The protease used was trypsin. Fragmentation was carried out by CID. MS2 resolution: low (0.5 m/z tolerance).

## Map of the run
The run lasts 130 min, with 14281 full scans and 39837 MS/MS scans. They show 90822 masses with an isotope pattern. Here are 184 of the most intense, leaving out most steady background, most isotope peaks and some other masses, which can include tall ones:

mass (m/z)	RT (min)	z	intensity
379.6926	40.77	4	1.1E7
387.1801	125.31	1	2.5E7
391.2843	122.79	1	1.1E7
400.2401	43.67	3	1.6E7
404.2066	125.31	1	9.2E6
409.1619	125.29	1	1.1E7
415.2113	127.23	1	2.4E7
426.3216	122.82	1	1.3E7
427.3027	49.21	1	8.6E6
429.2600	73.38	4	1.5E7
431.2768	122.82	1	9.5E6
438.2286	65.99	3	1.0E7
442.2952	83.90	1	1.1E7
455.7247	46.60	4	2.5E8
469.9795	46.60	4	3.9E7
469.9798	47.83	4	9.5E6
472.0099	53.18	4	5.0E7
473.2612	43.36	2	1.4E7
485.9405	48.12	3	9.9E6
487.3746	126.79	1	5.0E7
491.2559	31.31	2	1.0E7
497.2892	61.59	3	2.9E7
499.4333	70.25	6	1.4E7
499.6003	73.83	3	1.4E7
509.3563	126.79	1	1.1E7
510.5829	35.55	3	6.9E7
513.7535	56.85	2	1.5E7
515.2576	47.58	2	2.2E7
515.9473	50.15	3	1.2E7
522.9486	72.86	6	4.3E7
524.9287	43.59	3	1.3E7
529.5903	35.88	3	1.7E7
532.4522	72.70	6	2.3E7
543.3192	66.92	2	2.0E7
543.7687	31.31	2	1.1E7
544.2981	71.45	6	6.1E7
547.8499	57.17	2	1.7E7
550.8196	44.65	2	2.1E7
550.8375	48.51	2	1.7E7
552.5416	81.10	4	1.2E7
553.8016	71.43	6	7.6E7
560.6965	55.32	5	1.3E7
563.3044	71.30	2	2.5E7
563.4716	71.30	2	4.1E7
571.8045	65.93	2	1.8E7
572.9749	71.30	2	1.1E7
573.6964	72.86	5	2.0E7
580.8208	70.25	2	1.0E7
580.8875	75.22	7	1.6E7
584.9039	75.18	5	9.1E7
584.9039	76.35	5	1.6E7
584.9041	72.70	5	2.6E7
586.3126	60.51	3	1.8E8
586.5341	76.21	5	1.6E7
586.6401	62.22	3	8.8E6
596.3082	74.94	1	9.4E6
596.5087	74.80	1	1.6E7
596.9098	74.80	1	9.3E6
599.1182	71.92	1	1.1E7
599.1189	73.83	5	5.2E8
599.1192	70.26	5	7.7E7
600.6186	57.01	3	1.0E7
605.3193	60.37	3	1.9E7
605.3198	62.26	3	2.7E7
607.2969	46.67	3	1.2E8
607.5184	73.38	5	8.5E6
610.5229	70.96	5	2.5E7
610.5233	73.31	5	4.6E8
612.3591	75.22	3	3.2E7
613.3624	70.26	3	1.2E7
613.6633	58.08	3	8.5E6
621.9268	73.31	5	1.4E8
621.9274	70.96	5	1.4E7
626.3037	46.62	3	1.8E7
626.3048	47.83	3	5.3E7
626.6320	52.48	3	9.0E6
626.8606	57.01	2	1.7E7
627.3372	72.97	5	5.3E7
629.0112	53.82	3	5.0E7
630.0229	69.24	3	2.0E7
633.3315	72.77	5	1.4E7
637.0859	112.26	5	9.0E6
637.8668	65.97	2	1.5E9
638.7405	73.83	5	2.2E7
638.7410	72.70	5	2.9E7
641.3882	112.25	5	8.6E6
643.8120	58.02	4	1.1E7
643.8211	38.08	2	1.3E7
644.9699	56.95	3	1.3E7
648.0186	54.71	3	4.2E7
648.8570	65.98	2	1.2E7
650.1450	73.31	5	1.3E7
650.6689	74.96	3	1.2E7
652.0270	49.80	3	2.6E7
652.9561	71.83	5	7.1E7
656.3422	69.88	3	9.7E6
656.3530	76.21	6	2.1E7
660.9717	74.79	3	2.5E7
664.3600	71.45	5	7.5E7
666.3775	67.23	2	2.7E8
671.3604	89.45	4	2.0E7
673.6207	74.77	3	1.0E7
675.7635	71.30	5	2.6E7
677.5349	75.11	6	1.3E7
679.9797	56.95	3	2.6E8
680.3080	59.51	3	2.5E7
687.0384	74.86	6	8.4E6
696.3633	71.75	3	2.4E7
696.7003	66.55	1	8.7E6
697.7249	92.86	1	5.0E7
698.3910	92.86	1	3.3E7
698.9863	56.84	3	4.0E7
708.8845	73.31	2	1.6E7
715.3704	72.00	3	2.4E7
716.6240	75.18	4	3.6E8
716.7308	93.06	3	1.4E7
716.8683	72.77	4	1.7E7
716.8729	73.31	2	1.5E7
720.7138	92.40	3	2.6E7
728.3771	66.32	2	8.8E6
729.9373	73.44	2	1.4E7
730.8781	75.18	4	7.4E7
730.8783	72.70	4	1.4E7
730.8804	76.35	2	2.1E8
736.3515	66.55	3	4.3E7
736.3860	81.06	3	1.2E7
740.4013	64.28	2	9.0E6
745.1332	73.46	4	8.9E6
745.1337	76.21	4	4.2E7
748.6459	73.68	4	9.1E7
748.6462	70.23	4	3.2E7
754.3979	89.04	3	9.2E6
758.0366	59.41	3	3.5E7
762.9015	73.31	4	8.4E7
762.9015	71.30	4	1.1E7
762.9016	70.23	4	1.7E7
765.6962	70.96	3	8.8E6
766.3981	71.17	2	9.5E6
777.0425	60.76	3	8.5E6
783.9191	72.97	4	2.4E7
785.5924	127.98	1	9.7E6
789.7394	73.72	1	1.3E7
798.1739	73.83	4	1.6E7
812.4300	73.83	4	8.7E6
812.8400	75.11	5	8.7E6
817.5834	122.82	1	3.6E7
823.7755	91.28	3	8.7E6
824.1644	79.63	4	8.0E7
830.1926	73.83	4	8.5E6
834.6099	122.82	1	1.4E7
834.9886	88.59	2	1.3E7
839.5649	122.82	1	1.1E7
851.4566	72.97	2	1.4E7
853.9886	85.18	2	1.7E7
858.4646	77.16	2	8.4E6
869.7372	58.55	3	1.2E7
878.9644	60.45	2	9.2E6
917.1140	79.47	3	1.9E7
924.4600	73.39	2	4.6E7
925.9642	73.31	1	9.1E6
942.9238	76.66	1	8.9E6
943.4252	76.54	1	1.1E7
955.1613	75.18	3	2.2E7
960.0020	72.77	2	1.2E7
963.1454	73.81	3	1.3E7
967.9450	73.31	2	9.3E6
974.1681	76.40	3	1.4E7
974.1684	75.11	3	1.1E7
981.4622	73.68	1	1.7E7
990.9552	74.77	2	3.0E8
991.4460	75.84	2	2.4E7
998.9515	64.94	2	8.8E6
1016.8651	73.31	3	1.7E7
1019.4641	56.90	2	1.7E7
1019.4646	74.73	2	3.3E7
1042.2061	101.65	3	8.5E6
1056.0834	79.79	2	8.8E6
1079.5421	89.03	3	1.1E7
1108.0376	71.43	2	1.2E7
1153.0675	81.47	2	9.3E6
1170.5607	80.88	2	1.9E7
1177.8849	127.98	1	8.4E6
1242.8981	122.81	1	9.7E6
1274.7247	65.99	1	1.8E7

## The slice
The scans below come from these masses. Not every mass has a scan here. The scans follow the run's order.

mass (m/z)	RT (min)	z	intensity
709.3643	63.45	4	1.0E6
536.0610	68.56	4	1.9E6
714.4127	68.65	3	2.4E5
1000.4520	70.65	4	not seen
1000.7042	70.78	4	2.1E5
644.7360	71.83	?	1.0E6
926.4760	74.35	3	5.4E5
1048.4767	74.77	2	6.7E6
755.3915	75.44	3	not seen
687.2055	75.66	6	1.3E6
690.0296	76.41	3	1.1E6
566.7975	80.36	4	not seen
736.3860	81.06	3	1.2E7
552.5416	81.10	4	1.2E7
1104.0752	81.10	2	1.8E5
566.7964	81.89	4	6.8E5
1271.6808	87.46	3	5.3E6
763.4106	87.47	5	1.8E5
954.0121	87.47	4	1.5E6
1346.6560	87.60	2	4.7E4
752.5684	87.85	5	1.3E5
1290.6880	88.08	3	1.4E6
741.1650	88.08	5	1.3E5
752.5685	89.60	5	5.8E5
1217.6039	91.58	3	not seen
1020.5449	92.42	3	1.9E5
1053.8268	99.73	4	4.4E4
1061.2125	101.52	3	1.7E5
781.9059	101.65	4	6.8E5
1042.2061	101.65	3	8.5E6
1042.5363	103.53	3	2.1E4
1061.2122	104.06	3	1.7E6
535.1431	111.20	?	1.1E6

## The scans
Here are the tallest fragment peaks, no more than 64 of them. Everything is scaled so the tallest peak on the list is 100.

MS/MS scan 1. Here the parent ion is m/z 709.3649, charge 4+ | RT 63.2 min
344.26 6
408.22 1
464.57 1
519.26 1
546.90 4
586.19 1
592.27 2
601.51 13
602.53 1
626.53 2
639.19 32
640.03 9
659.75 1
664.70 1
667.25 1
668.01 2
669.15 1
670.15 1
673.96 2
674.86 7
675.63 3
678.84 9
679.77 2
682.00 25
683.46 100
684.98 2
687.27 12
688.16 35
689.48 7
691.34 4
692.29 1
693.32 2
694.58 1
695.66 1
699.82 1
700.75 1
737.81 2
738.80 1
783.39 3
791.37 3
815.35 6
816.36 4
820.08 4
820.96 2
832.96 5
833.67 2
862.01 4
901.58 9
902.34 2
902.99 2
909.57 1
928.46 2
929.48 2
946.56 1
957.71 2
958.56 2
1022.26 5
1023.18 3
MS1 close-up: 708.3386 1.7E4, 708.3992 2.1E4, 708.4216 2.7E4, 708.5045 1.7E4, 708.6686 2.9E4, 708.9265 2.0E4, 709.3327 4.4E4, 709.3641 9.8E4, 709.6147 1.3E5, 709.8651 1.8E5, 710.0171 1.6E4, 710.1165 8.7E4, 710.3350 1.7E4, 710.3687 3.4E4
Interpretation: no peptide assigned

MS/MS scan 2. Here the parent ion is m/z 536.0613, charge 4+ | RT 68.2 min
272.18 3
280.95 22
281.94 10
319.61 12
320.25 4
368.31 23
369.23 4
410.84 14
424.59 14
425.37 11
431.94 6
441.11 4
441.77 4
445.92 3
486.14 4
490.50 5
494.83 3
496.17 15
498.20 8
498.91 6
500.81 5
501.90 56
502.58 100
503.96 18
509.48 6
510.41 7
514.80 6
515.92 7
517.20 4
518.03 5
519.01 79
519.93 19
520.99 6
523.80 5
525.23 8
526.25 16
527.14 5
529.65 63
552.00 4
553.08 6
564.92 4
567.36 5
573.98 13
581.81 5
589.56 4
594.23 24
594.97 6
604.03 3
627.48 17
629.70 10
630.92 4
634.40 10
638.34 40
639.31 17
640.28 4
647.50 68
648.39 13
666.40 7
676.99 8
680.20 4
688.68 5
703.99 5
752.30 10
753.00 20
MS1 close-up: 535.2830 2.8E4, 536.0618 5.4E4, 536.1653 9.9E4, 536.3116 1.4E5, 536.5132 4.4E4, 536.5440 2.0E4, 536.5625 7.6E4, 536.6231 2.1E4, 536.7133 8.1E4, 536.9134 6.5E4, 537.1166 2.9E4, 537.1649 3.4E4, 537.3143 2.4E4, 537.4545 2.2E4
Interpretation: ISRPIAPIFIRDFETLPR
P(correct): 99%
Could also be: none in contention
Peaks accounted for: 647.50 is y10++, 501.90 is y12+++, 638.34 is b6+, 368.31 is b7++ or y3-NH3+, 639.31 is b6+ isotope, 573.98 is y9++, 319.61 is b6++, 752.30 is y12++, 567.36 is b5+, 272.18 is y2+

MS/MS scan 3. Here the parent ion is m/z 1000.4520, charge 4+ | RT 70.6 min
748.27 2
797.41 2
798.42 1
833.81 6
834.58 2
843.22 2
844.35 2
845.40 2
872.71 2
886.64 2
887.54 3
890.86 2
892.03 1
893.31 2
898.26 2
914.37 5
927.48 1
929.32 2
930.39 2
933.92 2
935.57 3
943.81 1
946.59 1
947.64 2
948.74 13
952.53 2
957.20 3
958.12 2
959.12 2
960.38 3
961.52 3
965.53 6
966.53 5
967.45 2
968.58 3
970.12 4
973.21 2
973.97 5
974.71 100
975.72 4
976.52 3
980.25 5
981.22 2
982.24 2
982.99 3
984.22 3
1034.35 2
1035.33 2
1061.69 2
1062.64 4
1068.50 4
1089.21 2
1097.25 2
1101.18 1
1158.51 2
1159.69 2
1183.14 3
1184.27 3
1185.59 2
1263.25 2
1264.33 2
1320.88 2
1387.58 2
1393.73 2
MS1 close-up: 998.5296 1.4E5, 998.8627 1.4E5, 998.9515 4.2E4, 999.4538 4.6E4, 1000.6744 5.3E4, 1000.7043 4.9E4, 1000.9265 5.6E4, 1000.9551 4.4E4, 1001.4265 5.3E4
Interpretation: EVVKEVITSDDGSDC(+57.02)GDATELDISHSFSGSLDELSER
P(correct): 90%
Could also be: none in contention
Peaks accounted for: 948.74 is y8+, 1183.14 is y22++, 968.58 is b9-NH3+, 1061.69 is y19++, 1263.25 is y23++, 748.27 is y6+, 1097.25 is y20++

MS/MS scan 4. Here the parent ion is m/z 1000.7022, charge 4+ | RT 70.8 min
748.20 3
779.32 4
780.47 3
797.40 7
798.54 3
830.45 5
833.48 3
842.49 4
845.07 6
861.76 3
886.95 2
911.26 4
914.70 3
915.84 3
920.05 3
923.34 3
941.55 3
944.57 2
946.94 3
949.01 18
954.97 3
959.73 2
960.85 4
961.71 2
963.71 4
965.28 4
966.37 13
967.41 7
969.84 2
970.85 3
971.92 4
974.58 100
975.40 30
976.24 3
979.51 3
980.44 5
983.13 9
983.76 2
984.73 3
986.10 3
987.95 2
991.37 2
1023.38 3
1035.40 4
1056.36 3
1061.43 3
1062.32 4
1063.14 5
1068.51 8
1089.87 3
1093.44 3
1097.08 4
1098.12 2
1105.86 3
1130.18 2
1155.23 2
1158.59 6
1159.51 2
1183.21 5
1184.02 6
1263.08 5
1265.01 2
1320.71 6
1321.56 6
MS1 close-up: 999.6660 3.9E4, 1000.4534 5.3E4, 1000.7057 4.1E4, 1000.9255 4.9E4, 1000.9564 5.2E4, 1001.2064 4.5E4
Interpretation: EVVKEVITSDDGSDC(+57.02)GDATELDISHSFSGSLDELSER selected as M+1
P(correct): 35%
Could also be: other [65%]
Peaks accounted for: 797.40 is b7+, 798.54 is b7+ isotope

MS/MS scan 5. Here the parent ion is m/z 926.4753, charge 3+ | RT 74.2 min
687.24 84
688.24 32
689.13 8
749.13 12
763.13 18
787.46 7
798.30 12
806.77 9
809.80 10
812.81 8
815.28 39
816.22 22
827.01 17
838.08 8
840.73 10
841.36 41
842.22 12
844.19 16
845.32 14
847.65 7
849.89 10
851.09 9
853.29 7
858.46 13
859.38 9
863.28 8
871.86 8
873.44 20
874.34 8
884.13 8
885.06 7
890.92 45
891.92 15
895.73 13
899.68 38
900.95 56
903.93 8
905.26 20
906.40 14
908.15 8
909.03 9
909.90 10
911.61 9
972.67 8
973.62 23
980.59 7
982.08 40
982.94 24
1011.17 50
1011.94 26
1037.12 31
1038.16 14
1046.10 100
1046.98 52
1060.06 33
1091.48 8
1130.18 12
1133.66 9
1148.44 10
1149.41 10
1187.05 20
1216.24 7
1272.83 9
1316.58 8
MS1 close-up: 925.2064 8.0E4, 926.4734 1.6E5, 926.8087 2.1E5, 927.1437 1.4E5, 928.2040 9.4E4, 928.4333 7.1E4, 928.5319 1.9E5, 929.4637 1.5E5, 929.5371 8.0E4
Interpretation: NRQEGLMISASLLSEGYLQPAGDLSK
P(correct): 90%
Could also be: none in contention
Peaks accounted for: 1046.10 is b19++, 687.24 is y7+, 982.08 is b18++, 815.28 is y8+, 688.24 is y7+ isotope, 1037.12 is b19-H2O++, 816.22 is y8+ isotope, 844.19 is b16++, 1130.18 is b21++, 1148.44 is y11+, 1272.83 is b24++, 1091.48 is y10+, 1216.24 is b23++

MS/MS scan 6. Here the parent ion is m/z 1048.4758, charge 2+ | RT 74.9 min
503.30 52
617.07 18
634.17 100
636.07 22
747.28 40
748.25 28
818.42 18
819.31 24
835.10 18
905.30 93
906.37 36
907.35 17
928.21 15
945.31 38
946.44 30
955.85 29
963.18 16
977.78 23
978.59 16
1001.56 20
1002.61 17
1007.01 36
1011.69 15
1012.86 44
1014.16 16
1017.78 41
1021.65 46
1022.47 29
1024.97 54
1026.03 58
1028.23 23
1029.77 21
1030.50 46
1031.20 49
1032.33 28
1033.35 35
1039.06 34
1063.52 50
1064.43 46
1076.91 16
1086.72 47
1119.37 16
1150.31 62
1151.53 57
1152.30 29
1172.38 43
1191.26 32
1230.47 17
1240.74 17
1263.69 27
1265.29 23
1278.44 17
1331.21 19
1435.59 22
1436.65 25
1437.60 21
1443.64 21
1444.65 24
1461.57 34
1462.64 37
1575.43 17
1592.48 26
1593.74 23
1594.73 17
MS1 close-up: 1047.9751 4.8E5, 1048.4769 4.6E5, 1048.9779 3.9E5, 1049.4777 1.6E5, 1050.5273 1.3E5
Interpretation: YFDSFGDLSSASAIM(+15.99)GNAKV
P(correct): 90%
Could also be: none in contention
Peaks accounted for: 1151.53 is y12+, 1064.43 is y11+, 1172.38 is b11-H2O+, 945.31 is b8+, 1462.64 is b14+ isotope, 1461.57 is b14+, 1039.06 is parent-H2O++, 1032.33 is b9+, 1436.65 is y15+, 819.31 is y8+, 1443.64 is b14-H2O+, 1437.60 is y15+ isotope, 1119.37 is b10+

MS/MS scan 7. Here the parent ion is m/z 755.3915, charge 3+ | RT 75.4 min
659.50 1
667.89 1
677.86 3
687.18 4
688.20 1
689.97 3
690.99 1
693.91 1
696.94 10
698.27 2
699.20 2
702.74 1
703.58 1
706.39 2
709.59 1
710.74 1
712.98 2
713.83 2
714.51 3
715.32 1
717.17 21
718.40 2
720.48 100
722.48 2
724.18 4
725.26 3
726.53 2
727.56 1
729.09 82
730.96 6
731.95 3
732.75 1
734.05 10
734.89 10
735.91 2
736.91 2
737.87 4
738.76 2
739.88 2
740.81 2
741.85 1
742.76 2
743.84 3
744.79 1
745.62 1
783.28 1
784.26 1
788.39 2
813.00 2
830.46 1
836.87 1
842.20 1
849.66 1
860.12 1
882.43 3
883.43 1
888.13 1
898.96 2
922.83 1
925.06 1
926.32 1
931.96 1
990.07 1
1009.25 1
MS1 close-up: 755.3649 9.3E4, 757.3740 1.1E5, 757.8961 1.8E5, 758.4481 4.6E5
Interpretation: (+57.02)-TRLQQELDDLLVDLDHQR
P(correct): 10%
Could also be: TRLQQE(+57.02)LDDLLVDLDHQR [10%]; TRLQQELD(+57.02)DLLVDLDHQR [5%]; TRLQQELDD(+57.02)LLVDLDHQR [5%]; other [70%]
Same sequence; the site is what is uncertain.
Peaks accounted for, taking the likeliest candidate: 696.94 is y17-H2O+++, 882.43 is y7+, 883.43 is y7+ isotope

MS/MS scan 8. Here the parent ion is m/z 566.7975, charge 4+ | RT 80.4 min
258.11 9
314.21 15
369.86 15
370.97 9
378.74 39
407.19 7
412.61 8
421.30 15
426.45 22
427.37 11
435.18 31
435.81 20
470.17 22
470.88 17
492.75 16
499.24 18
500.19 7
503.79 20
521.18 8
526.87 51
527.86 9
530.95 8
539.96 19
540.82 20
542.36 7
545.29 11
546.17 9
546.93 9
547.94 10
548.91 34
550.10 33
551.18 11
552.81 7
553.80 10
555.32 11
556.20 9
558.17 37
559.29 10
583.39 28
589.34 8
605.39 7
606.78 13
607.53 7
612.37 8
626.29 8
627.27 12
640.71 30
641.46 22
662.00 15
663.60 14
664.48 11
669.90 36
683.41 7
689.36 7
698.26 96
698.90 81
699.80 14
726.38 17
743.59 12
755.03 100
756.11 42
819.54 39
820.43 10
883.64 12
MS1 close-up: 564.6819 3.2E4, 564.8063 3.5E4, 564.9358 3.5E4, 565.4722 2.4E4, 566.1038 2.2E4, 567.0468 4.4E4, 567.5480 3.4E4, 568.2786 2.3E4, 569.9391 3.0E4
Interpretation: TRLQQELDDLLVDLDH(+57.02)QR
P(correct): 40%
Could also be: TRLQQELDDLLVD(+57.02)LDHQR [15%]; TRLQQELDDLLVDLD(+57.02)HQR [15%]; other [30%]
Same sequence; the site is what is uncertain.
Peaks accounted for, taking the likeliest candidate: 755.03 is y12++, 698.26 is y11++, 526.87 is y8++, 819.54 is y13++, 378.74 is b6++, 669.90 is y16+++, 435.18 is b7++, 640.71 is y10++, 583.39 is y9++, 499.24 is b4+, 492.75 is b8++, 314.21 is b5++, 663.60 is b11++, 606.78 is b10++, 883.64 is y14++, 627.27 is b5+, 258.11 is b2+, 612.37 is y4+, 689.36 is y11-H2O++, 500.19 is b4+ isotope

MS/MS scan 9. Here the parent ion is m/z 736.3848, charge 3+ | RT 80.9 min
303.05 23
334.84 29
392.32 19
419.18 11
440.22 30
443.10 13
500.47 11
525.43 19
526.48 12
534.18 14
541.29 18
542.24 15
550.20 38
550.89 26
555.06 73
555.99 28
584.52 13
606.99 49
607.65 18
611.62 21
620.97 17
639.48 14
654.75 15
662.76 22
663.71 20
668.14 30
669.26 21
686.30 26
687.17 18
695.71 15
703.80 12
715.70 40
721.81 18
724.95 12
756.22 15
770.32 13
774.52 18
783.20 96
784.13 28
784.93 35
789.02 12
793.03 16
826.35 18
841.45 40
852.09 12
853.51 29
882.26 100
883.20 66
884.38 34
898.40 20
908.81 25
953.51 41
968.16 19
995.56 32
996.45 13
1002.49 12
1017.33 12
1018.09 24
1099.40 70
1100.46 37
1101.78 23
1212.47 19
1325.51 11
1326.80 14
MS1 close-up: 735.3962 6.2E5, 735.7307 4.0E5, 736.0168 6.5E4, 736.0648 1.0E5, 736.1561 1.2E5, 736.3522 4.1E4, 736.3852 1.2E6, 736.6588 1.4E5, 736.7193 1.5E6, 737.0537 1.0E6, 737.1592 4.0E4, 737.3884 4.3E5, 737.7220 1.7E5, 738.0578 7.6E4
Interpretation: TRLQQELDDLLVDLDHQR
P(correct): 99%
Could also be: none in contention
Peaks accounted for: 882.26 is y7+, 783.20 is y6+, 555.06 is y4+, 1099.40 is b9+, 883.20 is y7+ isotope, 606.99 is b10++, 550.20 is b9++, 1100.46 is b9+ isotope, 995.56 is y8+, 668.14 is y5+, 440.22 is y3+, 555.99 is y4+ isotope, 784.13 is y6+ isotope, 303.05 is y2+, 1212.47 is b10+, 392.32 is y6++, 541.29 is b9-H2O++, 756.22 is b6+, 996.45 is y8+ isotope, 770.32 is b13++, 1017.33 is b17++, 703.80 is b12-H2O++, 1325.51 is b11+

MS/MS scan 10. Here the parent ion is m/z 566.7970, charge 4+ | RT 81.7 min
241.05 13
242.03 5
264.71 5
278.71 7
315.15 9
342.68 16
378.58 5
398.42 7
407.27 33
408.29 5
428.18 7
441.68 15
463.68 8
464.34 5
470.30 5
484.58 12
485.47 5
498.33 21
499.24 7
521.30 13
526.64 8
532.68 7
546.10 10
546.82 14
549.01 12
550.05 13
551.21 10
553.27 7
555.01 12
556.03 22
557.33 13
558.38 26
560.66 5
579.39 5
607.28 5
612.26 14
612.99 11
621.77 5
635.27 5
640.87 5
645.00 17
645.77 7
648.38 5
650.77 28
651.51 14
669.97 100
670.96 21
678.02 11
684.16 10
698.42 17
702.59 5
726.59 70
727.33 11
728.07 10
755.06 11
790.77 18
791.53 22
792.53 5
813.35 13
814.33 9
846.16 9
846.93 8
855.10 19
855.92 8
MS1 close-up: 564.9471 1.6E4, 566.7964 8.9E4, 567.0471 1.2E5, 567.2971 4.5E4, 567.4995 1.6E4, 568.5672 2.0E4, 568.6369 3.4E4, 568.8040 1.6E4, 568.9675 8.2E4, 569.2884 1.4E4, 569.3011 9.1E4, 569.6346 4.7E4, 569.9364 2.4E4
Relative to scan 9, this peptide measures about 57.03 Da heavier. Recurring here: that scan's y4+. Moved by the same mass, divided by the ion's charge: scan 9's b6+ to 813.35, b10++ to 635.27.
Interpretation: (+57.02)-TRLQQELDDLLVDLDHQR
P(correct): 75%
Could also be: other [25%]
Peaks accounted for: 669.97 is y11++, 726.59 is y12++, 407.27 is b6++, 650.77 is y16+++, 556.03 is b4+, 855.10 is y14++ or b14++, 790.77 is y13++, 342.68 is b5++, 441.68 is y7++, 612.26 is y10++, 813.35 is b6+, 521.30 is b8++, 555.01 is y4+, 484.58 is y12+++, 612.99 is y15+++, 684.16 is b5+, 315.15 is b2+, 463.68 is b7++, 428.18 is b3+, 635.27 is b10++

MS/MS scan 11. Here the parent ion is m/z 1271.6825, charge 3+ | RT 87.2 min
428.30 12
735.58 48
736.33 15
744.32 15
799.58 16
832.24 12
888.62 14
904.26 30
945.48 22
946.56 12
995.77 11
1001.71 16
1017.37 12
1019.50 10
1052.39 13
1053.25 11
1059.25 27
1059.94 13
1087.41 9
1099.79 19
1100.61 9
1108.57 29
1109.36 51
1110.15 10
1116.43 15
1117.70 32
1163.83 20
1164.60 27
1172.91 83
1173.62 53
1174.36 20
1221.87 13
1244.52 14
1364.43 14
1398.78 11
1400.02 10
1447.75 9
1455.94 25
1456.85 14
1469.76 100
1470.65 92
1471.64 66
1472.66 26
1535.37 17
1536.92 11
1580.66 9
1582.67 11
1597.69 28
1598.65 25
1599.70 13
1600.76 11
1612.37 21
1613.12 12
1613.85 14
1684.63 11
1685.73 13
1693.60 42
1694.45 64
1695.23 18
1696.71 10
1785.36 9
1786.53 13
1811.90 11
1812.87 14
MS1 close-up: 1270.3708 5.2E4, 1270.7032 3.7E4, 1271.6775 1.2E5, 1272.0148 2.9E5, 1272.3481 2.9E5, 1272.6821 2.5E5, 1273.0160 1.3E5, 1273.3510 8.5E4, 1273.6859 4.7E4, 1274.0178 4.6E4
Interpretation: LLIHIPGQSQPSDLLYILDVQPQGGLLC(+57.02)STQPSPK
P(correct): 99%
Could also be: none in contention
Peaks accounted for: 1469.76 is y14+, 1470.65 is y14+ isotope, 1172.91 is b21++, 735.58 is y14++, 1693.60 is b31++, 904.26 is y8+, 1108.57 is b20++, 1597.69 is y15+, 1059.25 is b19++, 1598.65 is y15+ isotope, 945.48 is b17++, 1612.37 is y30++, 1535.37 is y28++ or b28++, 1001.71 is b18++, 799.58 is y15++, 744.32 is y7+ or b7+, 1244.52 is y12+, 888.62 is b16++, 1812.87 is y17+ isotope, 428.30 is y4+, 1017.37 is y9+, 1398.78 is b26++, 1811.90 is y17+, 1696.71 is y16+, 1019.50 is y19++, 1580.66 is y15-NH3+, 1087.41 is b10+

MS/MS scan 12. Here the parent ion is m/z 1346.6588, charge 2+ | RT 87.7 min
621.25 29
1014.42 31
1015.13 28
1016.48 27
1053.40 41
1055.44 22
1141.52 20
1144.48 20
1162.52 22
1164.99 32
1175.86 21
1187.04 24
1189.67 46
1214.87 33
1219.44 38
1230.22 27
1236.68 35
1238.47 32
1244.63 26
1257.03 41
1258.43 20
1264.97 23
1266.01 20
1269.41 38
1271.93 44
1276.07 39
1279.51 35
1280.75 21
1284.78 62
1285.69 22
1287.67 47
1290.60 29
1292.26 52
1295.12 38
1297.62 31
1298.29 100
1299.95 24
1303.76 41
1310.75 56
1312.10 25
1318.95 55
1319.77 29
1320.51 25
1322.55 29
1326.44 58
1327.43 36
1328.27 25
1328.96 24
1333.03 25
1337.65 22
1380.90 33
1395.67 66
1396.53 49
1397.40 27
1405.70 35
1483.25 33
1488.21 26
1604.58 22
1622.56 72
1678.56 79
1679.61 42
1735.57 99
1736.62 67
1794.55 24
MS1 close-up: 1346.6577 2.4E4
Interpretation: TGVSALELWGGPEPGTQLYDWPYR
P(correct): 55%
Could also be: other [45%]
Peaks accounted for: 1298.29 is y10+, 1735.57 is y15+, 1678.56 is y14+, 1736.62 is y15+ isotope, 1395.67 is y11+, 1396.53 is y11+ isotope, 1679.61 is y14+ isotope, 1053.40 is b11-H2O+, 1297.62 is b13+, 1014.42 is b10+, 621.25 is y4+, 1337.65 is parent-H2O++, 1604.58 is y13-NH3+, 1258.43 is y22-H2O++

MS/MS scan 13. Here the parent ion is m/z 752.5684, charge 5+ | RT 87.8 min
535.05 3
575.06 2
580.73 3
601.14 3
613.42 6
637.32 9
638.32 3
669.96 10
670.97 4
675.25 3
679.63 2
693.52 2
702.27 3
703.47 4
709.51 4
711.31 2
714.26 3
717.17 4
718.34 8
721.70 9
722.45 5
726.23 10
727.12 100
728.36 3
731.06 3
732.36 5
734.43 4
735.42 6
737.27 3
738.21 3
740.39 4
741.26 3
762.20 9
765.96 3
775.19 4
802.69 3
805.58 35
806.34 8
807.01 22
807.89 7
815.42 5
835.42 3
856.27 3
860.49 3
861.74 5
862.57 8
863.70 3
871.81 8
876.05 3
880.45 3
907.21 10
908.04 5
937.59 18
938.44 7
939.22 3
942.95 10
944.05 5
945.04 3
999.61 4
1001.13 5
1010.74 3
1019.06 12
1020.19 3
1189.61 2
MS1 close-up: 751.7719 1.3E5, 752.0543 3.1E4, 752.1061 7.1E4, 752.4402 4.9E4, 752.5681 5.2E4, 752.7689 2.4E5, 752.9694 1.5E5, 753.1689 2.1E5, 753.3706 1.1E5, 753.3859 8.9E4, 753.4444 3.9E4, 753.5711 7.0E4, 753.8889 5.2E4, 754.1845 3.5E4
Interpretation: C(+57.02)C(+57.02)TLPEDQRLPC(+57.02)VEDYLSAILNRVC(+57.02)LLH(+57.02)EK
P(correct): 55%
Could also be: C(+57.02)C(+57.02)TLPEDQRLPC(+57.02)VEDYLSAILNRVC(+57.02)LLHE(+57.02)K [15%]; other [30%]
Same sequence; the site is what is uncertain.
Peaks accounted for, taking the likeliest candidate: 805.58 is y13++, 937.59 is b15++ or y7-H2O+, 1019.06 is b16++, 669.96 is y10++, 762.20 is y12++, 637.32 is b10++, 535.05 is b4+

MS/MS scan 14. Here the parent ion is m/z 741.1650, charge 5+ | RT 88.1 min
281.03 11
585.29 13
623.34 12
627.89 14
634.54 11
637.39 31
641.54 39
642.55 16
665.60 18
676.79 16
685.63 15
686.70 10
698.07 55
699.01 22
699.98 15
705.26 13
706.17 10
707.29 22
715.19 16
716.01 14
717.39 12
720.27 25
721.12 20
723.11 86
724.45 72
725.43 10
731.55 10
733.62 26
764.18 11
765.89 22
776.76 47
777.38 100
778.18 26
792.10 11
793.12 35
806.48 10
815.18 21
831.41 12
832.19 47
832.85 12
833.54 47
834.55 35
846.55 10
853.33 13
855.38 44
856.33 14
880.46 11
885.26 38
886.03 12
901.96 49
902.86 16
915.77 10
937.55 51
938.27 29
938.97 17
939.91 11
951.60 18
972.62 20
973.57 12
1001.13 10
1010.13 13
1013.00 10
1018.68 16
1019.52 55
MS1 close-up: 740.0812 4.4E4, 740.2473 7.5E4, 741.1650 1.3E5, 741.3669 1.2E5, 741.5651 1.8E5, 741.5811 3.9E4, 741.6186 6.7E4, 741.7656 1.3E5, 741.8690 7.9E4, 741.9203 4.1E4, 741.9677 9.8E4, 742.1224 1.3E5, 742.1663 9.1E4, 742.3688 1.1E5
Interpretation: C(+57.02)C(+57.02)TLPEDQRLPC(+57.02)VEDYLSAILNRVC(+57.02)LLHEK
P(correct): 90%
Could also be: none in contention
Peaks accounted for: 698.07 is y11++, 937.55 is b15++, 833.54 is y14++, 641.54 is y10++, 637.39 is b10++, 733.62 is y12++, 765.89 is b12++, 972.62 is y16++

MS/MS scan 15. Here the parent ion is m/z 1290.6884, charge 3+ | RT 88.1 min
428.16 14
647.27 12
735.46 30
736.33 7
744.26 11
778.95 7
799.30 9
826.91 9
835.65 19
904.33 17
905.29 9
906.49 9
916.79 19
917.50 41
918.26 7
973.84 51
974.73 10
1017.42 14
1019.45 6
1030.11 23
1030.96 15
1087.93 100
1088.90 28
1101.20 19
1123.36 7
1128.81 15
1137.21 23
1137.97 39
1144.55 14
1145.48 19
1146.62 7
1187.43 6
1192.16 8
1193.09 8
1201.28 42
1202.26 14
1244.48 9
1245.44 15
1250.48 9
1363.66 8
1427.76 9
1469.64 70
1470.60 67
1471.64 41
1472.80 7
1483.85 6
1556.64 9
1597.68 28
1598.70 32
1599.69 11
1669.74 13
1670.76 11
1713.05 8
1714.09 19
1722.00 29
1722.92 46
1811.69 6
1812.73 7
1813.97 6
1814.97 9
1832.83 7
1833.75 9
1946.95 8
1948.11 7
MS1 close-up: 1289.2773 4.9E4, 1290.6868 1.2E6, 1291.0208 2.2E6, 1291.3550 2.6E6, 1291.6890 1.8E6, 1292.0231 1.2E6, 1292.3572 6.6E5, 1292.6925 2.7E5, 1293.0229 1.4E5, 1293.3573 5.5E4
Interpretation: LLIH(+57.02)IPGQSQPSDLLYILDVQPQGGLLC(+57.02)STQPSPK
P(correct): 45%
Could also be: (+57.02)-LLIHIPGQSQPSDLLYILDVQPQGGLLC(+57.02)STQPSPK [5%]; other [50%]
Same sequence; the site is what is uncertain.
Peaks accounted for, taking the likeliest candidate: 1087.93 is b19++, 1469.64 is y14+, 1470.60 is y14+ isotope, 973.84 is b17++, 1201.28 is b21++, 1598.70 is b29-H2O++ or b29-NH3++, 735.46 is y14++, 1722.00 is b31++, 1597.68 is y15+, 1030.11 is b18++, 1137.21 is b20++, 916.79 is b16++, 1101.20 is y20++, 835.65 is b15++, 904.33 is y8+, 1017.42 is y9+, 1144.55 is b10+, 428.16 is y4+, 1669.74 is b15+, 647.27 is b5+, 1670.76 is b15+ isotope, 744.26 is y7+ or b6+, 1556.64 is b14+, 1244.48 is y12+, 1833.75 is b16+ isotope, 905.29 is y8+ isotope, 1427.76 is y26++ or b26++, 799.30 is y15++, 1814.97 is b16-H2O+, 1713.05 is b31-H2O++, 1192.16 is b21-H2O++, 1363.66 is y25++, 1812.73 is y17+ isotope, 1832.83 is b16+, 778.95 is b14++, 1019.45 is y19++, 1187.43 is y11+, 1811.69 is y17+, 1483.85 is b27++

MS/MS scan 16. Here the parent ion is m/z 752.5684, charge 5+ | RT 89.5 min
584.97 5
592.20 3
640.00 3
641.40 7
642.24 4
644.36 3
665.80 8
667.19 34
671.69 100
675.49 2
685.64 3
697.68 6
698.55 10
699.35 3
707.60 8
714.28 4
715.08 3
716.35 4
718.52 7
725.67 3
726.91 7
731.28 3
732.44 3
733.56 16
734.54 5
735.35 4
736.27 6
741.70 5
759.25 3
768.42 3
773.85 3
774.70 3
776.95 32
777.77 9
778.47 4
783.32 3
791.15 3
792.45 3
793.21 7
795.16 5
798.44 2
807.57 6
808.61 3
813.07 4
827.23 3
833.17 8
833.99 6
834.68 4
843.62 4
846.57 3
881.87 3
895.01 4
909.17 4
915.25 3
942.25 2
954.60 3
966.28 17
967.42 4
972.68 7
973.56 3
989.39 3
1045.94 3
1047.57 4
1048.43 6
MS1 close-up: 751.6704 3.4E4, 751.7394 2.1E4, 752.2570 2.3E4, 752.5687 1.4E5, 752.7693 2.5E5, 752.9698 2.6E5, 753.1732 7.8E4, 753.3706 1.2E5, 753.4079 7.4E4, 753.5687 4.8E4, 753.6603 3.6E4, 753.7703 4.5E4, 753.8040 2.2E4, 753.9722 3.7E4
Interpretation: (+57.02)-C(+57.02)C(+57.02)TLPEDQRLPC(+57.02)VEDYLSAILNRVC(+57.02)LLHEK
P(correct): 30%
Could also be: other [70%]
Peaks accounted for: 776.95 is y13++, 966.28 is b15++, 733.56 is y12++, 665.80 is b10++, 592.20 is b4+

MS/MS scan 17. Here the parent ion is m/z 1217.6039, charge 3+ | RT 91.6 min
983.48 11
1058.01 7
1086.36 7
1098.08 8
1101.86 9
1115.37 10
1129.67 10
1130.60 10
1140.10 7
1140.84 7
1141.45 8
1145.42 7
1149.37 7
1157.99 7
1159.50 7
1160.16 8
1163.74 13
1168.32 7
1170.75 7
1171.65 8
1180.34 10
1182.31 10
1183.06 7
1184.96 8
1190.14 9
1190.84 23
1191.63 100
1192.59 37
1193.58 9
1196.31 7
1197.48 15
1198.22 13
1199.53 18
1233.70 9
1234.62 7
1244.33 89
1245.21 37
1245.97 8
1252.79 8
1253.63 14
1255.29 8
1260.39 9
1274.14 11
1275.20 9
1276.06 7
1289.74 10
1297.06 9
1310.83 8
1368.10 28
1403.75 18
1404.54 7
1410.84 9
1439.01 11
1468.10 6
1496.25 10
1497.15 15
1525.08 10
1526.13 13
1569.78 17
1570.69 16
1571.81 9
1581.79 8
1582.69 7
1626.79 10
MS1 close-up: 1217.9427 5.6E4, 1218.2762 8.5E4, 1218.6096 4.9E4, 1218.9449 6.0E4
Interpretation: VAEVLFDAADANAIEEVNLAYEN(+0.98)VKEVDGLDVSK
P(correct): 30%
Could also be: VAEVLFDAADANAIEEVN(+0.98)LAYENVKEVDGLDVSK [25%]; VAEVLFDAADAN(+0.98)AIEEVNLAYENVKEVDGLDVSK [25%]; other [20%]
Same sequence; the site is what is uncertain.
Peaks accounted for, taking the likeliest candidate: 1368.10 is y25++, 1403.75 is y26++, 1199.53 is b12-NH3+, 1497.15 is y28++, 1626.79 is y30++, 1171.65 is y11-NH3+, 1310.83 is y24++

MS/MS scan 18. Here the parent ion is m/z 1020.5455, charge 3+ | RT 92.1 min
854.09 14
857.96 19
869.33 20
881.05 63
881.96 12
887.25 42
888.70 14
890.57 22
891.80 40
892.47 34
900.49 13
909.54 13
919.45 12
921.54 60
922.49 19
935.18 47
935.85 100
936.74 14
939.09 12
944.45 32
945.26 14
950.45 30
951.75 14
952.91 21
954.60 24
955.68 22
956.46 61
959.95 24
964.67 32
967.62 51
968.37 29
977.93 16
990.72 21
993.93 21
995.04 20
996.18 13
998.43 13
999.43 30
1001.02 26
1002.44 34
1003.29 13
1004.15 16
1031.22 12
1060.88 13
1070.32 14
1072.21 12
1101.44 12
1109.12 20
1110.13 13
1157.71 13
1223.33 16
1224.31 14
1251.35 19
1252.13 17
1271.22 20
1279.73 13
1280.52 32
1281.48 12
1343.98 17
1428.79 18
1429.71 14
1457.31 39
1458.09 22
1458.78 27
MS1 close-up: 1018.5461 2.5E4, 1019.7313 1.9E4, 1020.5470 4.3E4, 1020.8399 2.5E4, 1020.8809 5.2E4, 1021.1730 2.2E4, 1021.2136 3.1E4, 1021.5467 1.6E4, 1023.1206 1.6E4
Interpretation: (+57.02)-AHVTLGC(+57.02)AADVQPVQTGLDLLDILQQVK
P(correct): 35%
Could also be: other [65%]
Peaks accounted for: 956.46 is y8+, 1457.31 is b27++, 1280.52 is b12+, 954.60 is y17++, 890.57 is y16++, 1109.12 is b21++, 1343.98 is b25++, 1004.15 is y18++, 1223.33 is b23++, 1279.73 is b24++ or y11-H2O+, 1281.48 is b12+ isotope

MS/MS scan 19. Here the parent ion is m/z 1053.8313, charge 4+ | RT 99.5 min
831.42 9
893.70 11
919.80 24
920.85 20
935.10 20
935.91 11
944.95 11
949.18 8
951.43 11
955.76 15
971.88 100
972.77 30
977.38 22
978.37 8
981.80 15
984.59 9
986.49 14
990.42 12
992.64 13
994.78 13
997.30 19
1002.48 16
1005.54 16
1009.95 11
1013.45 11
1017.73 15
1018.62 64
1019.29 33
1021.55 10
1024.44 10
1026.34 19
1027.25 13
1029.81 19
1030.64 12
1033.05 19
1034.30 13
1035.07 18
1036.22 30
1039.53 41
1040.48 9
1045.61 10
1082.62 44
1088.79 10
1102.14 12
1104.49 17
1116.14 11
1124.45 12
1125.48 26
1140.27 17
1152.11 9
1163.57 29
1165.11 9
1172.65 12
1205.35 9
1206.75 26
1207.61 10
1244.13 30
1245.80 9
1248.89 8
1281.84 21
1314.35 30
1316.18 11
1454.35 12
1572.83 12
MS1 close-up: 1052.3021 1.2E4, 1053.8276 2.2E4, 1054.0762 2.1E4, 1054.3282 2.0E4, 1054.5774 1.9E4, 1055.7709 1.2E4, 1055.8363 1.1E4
Interpretation: unknown

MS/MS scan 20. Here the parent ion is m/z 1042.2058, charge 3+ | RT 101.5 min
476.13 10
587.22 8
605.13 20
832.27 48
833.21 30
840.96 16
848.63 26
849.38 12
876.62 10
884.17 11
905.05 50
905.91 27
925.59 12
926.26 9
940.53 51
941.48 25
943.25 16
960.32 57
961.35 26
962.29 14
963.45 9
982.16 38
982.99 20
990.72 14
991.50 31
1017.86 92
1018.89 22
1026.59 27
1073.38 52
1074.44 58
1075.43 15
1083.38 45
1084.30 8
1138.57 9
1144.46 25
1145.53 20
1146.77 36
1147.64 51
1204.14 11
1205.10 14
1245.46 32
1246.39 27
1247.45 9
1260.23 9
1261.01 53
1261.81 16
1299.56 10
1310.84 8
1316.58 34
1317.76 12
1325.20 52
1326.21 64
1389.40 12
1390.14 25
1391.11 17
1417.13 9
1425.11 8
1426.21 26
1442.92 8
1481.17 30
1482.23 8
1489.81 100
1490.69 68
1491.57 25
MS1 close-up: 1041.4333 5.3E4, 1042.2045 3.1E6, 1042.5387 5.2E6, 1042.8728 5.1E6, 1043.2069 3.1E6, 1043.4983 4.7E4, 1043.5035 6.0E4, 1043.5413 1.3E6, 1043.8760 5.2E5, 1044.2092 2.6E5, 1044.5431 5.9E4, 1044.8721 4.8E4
Interpretation: IQLLEEELDRAQEQLATALQNLEEAEK
P(correct): 99%
Could also be: none in contention
Peaks accounted for: 1489.81 is b26++, 960.32 is y8+, 1261.01 is b22++, 1073.38 is y9+, 1325.20 is b23++, 940.53 is b16++, 905.05 is b15++, 832.27 is y7+, 1083.38 is b9+, 1146.77 is b20++, 1316.58 is y12+, 1245.46 is y11+, 991.50 is b17++, 833.21 is y7+ isotope, 1026.59 is b18++, 1246.39 is y11+ isotope, 961.35 is y8+ isotope, 848.63 is b14++, 1144.46 is y10+, 1390.14 is b24++, 1145.53 is y10+ isotope, 605.13 is y5+, 943.25 is y8-NH3+ or y17++, 1317.76 is y12+ isotope, 1204.14 is b21++, 1299.56 is y12-NH3+, 476.13 is y4+, 1084.30 is b9+ isotope, 1425.11 is b25++, 587.22 is y5-H2O+

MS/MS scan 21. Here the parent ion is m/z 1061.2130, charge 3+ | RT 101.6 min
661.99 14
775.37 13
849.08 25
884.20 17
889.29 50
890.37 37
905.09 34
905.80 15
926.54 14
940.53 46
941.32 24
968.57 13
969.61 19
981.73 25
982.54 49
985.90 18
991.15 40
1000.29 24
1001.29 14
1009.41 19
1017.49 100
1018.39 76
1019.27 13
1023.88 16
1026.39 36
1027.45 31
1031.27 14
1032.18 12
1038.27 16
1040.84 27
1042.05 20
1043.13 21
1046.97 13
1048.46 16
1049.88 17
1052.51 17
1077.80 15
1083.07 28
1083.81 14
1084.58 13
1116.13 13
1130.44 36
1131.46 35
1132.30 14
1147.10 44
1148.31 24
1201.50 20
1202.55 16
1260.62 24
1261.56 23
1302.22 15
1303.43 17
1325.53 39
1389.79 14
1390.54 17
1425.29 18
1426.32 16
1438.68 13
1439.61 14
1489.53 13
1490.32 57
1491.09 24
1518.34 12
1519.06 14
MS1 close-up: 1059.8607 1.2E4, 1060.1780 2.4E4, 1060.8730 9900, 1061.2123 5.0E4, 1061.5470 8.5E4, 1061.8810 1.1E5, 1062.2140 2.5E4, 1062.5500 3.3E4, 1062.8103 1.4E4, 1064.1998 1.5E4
Against scan 20, the neutral mass is about 57.02 Da heavier. Shared peaks include that scan's b16++, b17++, b18++, b20++, b22++, b23++, b24++ and b25++. Moved by the same mass, divided by the ion's charge: that scan's b26++ to 1518.34, y5+ to 661.99, y7+ to 889.29, y8+ to 1017.49, y9+ to 1130.44.
Interpretation: IQLLEEELDRAQEQLATALQNLEEAE(+57.02)K
P(correct): 55%
Could also be: IQLLEEELDRAQEQLATALQNLEE(+57.02)AEK [10%]; IQLLEEELDRAQEQLATALQNLE(+57.02)EAEK [5%]; other [30%]
Same sequence; the site is what is uncertain.
Peaks accounted for, taking the likeliest candidate: 1017.49 is y8+, 1018.39 is y8+ isotope, 889.29 is y7+, 940.53 is b16++, 1147.10 is b20++, 991.15 is b17++, 1325.53 is b23++, 890.37 is y7+ isotope, 1130.44 is y9+, 1026.39 is b18++, 905.09 is b15++, 1083.07 is b19++, 1260.62 is b22++, 1201.50 is y10+, 1425.29 is b25++, 1049.88 is y18++, 1202.55 is y10+ isotope, 1389.79 is b24++, 661.99 is y5+, 1439.61 is b12+ isotope, 968.57 is b8+, 775.37 is y6+, 1438.68 is b12+, 1518.34 is b26++

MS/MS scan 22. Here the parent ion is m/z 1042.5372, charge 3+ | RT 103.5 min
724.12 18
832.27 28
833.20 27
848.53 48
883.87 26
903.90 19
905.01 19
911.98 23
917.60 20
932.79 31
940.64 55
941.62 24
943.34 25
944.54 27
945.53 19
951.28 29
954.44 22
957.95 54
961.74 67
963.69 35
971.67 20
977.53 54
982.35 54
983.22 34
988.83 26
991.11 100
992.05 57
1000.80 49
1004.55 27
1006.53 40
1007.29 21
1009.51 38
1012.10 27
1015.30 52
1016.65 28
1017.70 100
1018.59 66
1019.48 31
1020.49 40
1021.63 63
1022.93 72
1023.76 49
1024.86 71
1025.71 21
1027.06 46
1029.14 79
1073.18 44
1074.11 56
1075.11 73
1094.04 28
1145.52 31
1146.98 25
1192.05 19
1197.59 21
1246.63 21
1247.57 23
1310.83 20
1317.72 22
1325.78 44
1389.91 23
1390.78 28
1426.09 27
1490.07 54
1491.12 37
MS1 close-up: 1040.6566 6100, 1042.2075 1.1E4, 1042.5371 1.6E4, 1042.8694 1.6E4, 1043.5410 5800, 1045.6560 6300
Relative to scan 20, this peptide measures about 0.99 Da heavier. Shared peaks include that scan's b14++, b15++, b16++, b17++, b20++ and b26++.
Interpretation: IQLLEEELDRAQEQLATALQN(+0.98)LEEAEK
P(correct): 70%
Could also be: IQLLEEELDRAQEQLATALQ(+0.98)NLEEAEK [20%]
Same sequence; the site is what is uncertain.
Peaks accounted for, taking the likeliest candidate: 991.11 is b17++, 940.64 is b16++, 1490.07 is b26++, 848.53 is b14++, 1325.78 is b23++, 1145.52 is y10+, 1426.09 is b25++, 1146.98 is b20++, 1317.72 is y12+, 1246.63 is y11+, 1310.83 is b11+, 905.01 is b15++

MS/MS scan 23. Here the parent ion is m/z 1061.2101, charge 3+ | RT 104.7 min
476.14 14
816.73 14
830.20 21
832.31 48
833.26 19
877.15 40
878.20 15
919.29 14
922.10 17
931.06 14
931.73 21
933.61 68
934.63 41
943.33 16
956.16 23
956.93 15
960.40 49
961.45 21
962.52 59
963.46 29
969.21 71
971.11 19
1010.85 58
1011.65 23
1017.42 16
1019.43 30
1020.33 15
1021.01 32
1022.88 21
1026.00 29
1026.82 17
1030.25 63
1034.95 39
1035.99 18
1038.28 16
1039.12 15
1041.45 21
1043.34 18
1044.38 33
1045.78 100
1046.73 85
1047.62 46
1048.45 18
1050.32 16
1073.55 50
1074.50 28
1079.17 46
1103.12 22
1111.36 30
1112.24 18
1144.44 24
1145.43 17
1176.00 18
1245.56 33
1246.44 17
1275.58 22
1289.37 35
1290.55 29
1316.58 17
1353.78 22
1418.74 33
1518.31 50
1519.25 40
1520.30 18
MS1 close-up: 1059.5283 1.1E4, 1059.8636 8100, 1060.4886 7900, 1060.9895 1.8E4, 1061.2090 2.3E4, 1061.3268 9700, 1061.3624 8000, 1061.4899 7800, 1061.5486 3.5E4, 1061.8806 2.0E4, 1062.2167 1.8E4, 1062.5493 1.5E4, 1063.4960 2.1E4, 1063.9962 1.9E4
Interpretation: no confident match

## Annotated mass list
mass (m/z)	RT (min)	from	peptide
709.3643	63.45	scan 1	unlabelled
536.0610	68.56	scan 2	ISRPIAPIFIRDFETLPR
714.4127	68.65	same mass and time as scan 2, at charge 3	ISRPIAPIFIRDFETLPR
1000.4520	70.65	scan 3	EVVKEVITSDDGSDC(+57.02)GDATELDISHSFSGSLDELSER
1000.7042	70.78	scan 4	EVVKEVITSDDGSDC(+57.02)GDATELDISHSFSGSLDELSER selected as M+1 (only a guess)
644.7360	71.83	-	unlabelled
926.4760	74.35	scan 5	NRQEGLMISASLLSEGYLQPAGDLSK
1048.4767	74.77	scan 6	YFDSFGDLSSASAIM(+15.99)GNAKV
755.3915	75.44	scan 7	(+57.02)-TRLQQELDDLLVDLDHQR (only a guess)
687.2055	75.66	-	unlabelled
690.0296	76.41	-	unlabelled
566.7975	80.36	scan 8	TRLQQELDDLLVDLDH(+57.02)QR (only a guess)
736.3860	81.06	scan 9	TRLQQELDDLLVDLDHQR
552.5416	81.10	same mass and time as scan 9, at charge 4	TRLQQELDDLLVDLDHQR
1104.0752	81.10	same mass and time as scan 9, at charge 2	TRLQQELDDLLVDLDHQR
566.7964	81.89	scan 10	(+57.02)-TRLQQELDDLLVDLDHQR (uncertain)
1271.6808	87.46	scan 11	LLIHIPGQSQPSDLLYILDVQPQGGLLC(+57.02)STQPSPK
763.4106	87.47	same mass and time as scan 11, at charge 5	LLIHIPGQSQPSDLLYILDVQPQGGLLC(+57.02)STQPSPK
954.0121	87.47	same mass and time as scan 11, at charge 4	LLIHIPGQSQPSDLLYILDVQPQGGLLC(+57.02)STQPSPK
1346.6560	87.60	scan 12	TGVSALELWGGPEPGTQLYDWPYR (uncertain)
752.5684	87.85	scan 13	C(+57.02)C(+57.02)TLPEDQRLPC(+57.02)VEDYLSAILNRVC(+57.02)LLH(+57.02)EK (uncertain)
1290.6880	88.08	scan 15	LLIH(+57.02)IPGQSQPSDLLYILDVQPQGGLLC(+57.02)STQPSPK (only a guess)
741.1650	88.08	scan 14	C(+57.02)C(+57.02)TLPEDQRLPC(+57.02)VEDYLSAILNRVC(+57.02)LLHEK
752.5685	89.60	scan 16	(+57.02)-C(+57.02)C(+57.02)TLPEDQRLPC(+57.02)VEDYLSAILNRVC(+57.02)LLHEK (only a guess)
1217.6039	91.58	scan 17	VAEVLFDAADANAIEEVNLAYEN(+0.98)VKEVDGLDVSK (only a guess)
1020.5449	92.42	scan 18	(+57.02)-AHVTLGC(+57.02)AADVQPVQTGLDLLDILQQVK (only a guess)
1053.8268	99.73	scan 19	unlabelled
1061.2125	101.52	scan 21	IQLLEEELDRAQEQLATALQNLEEAE(+57.02)K (uncertain)
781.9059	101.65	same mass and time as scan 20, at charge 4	IQLLEEELDRAQEQLATALQNLEEAEK
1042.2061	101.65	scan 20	IQLLEEELDRAQEQLATALQNLEEAEK
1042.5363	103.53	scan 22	IQLLEEELDRAQEQLATALQN(+0.98)LEEAEK (site uncertain)
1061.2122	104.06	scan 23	unlabelled
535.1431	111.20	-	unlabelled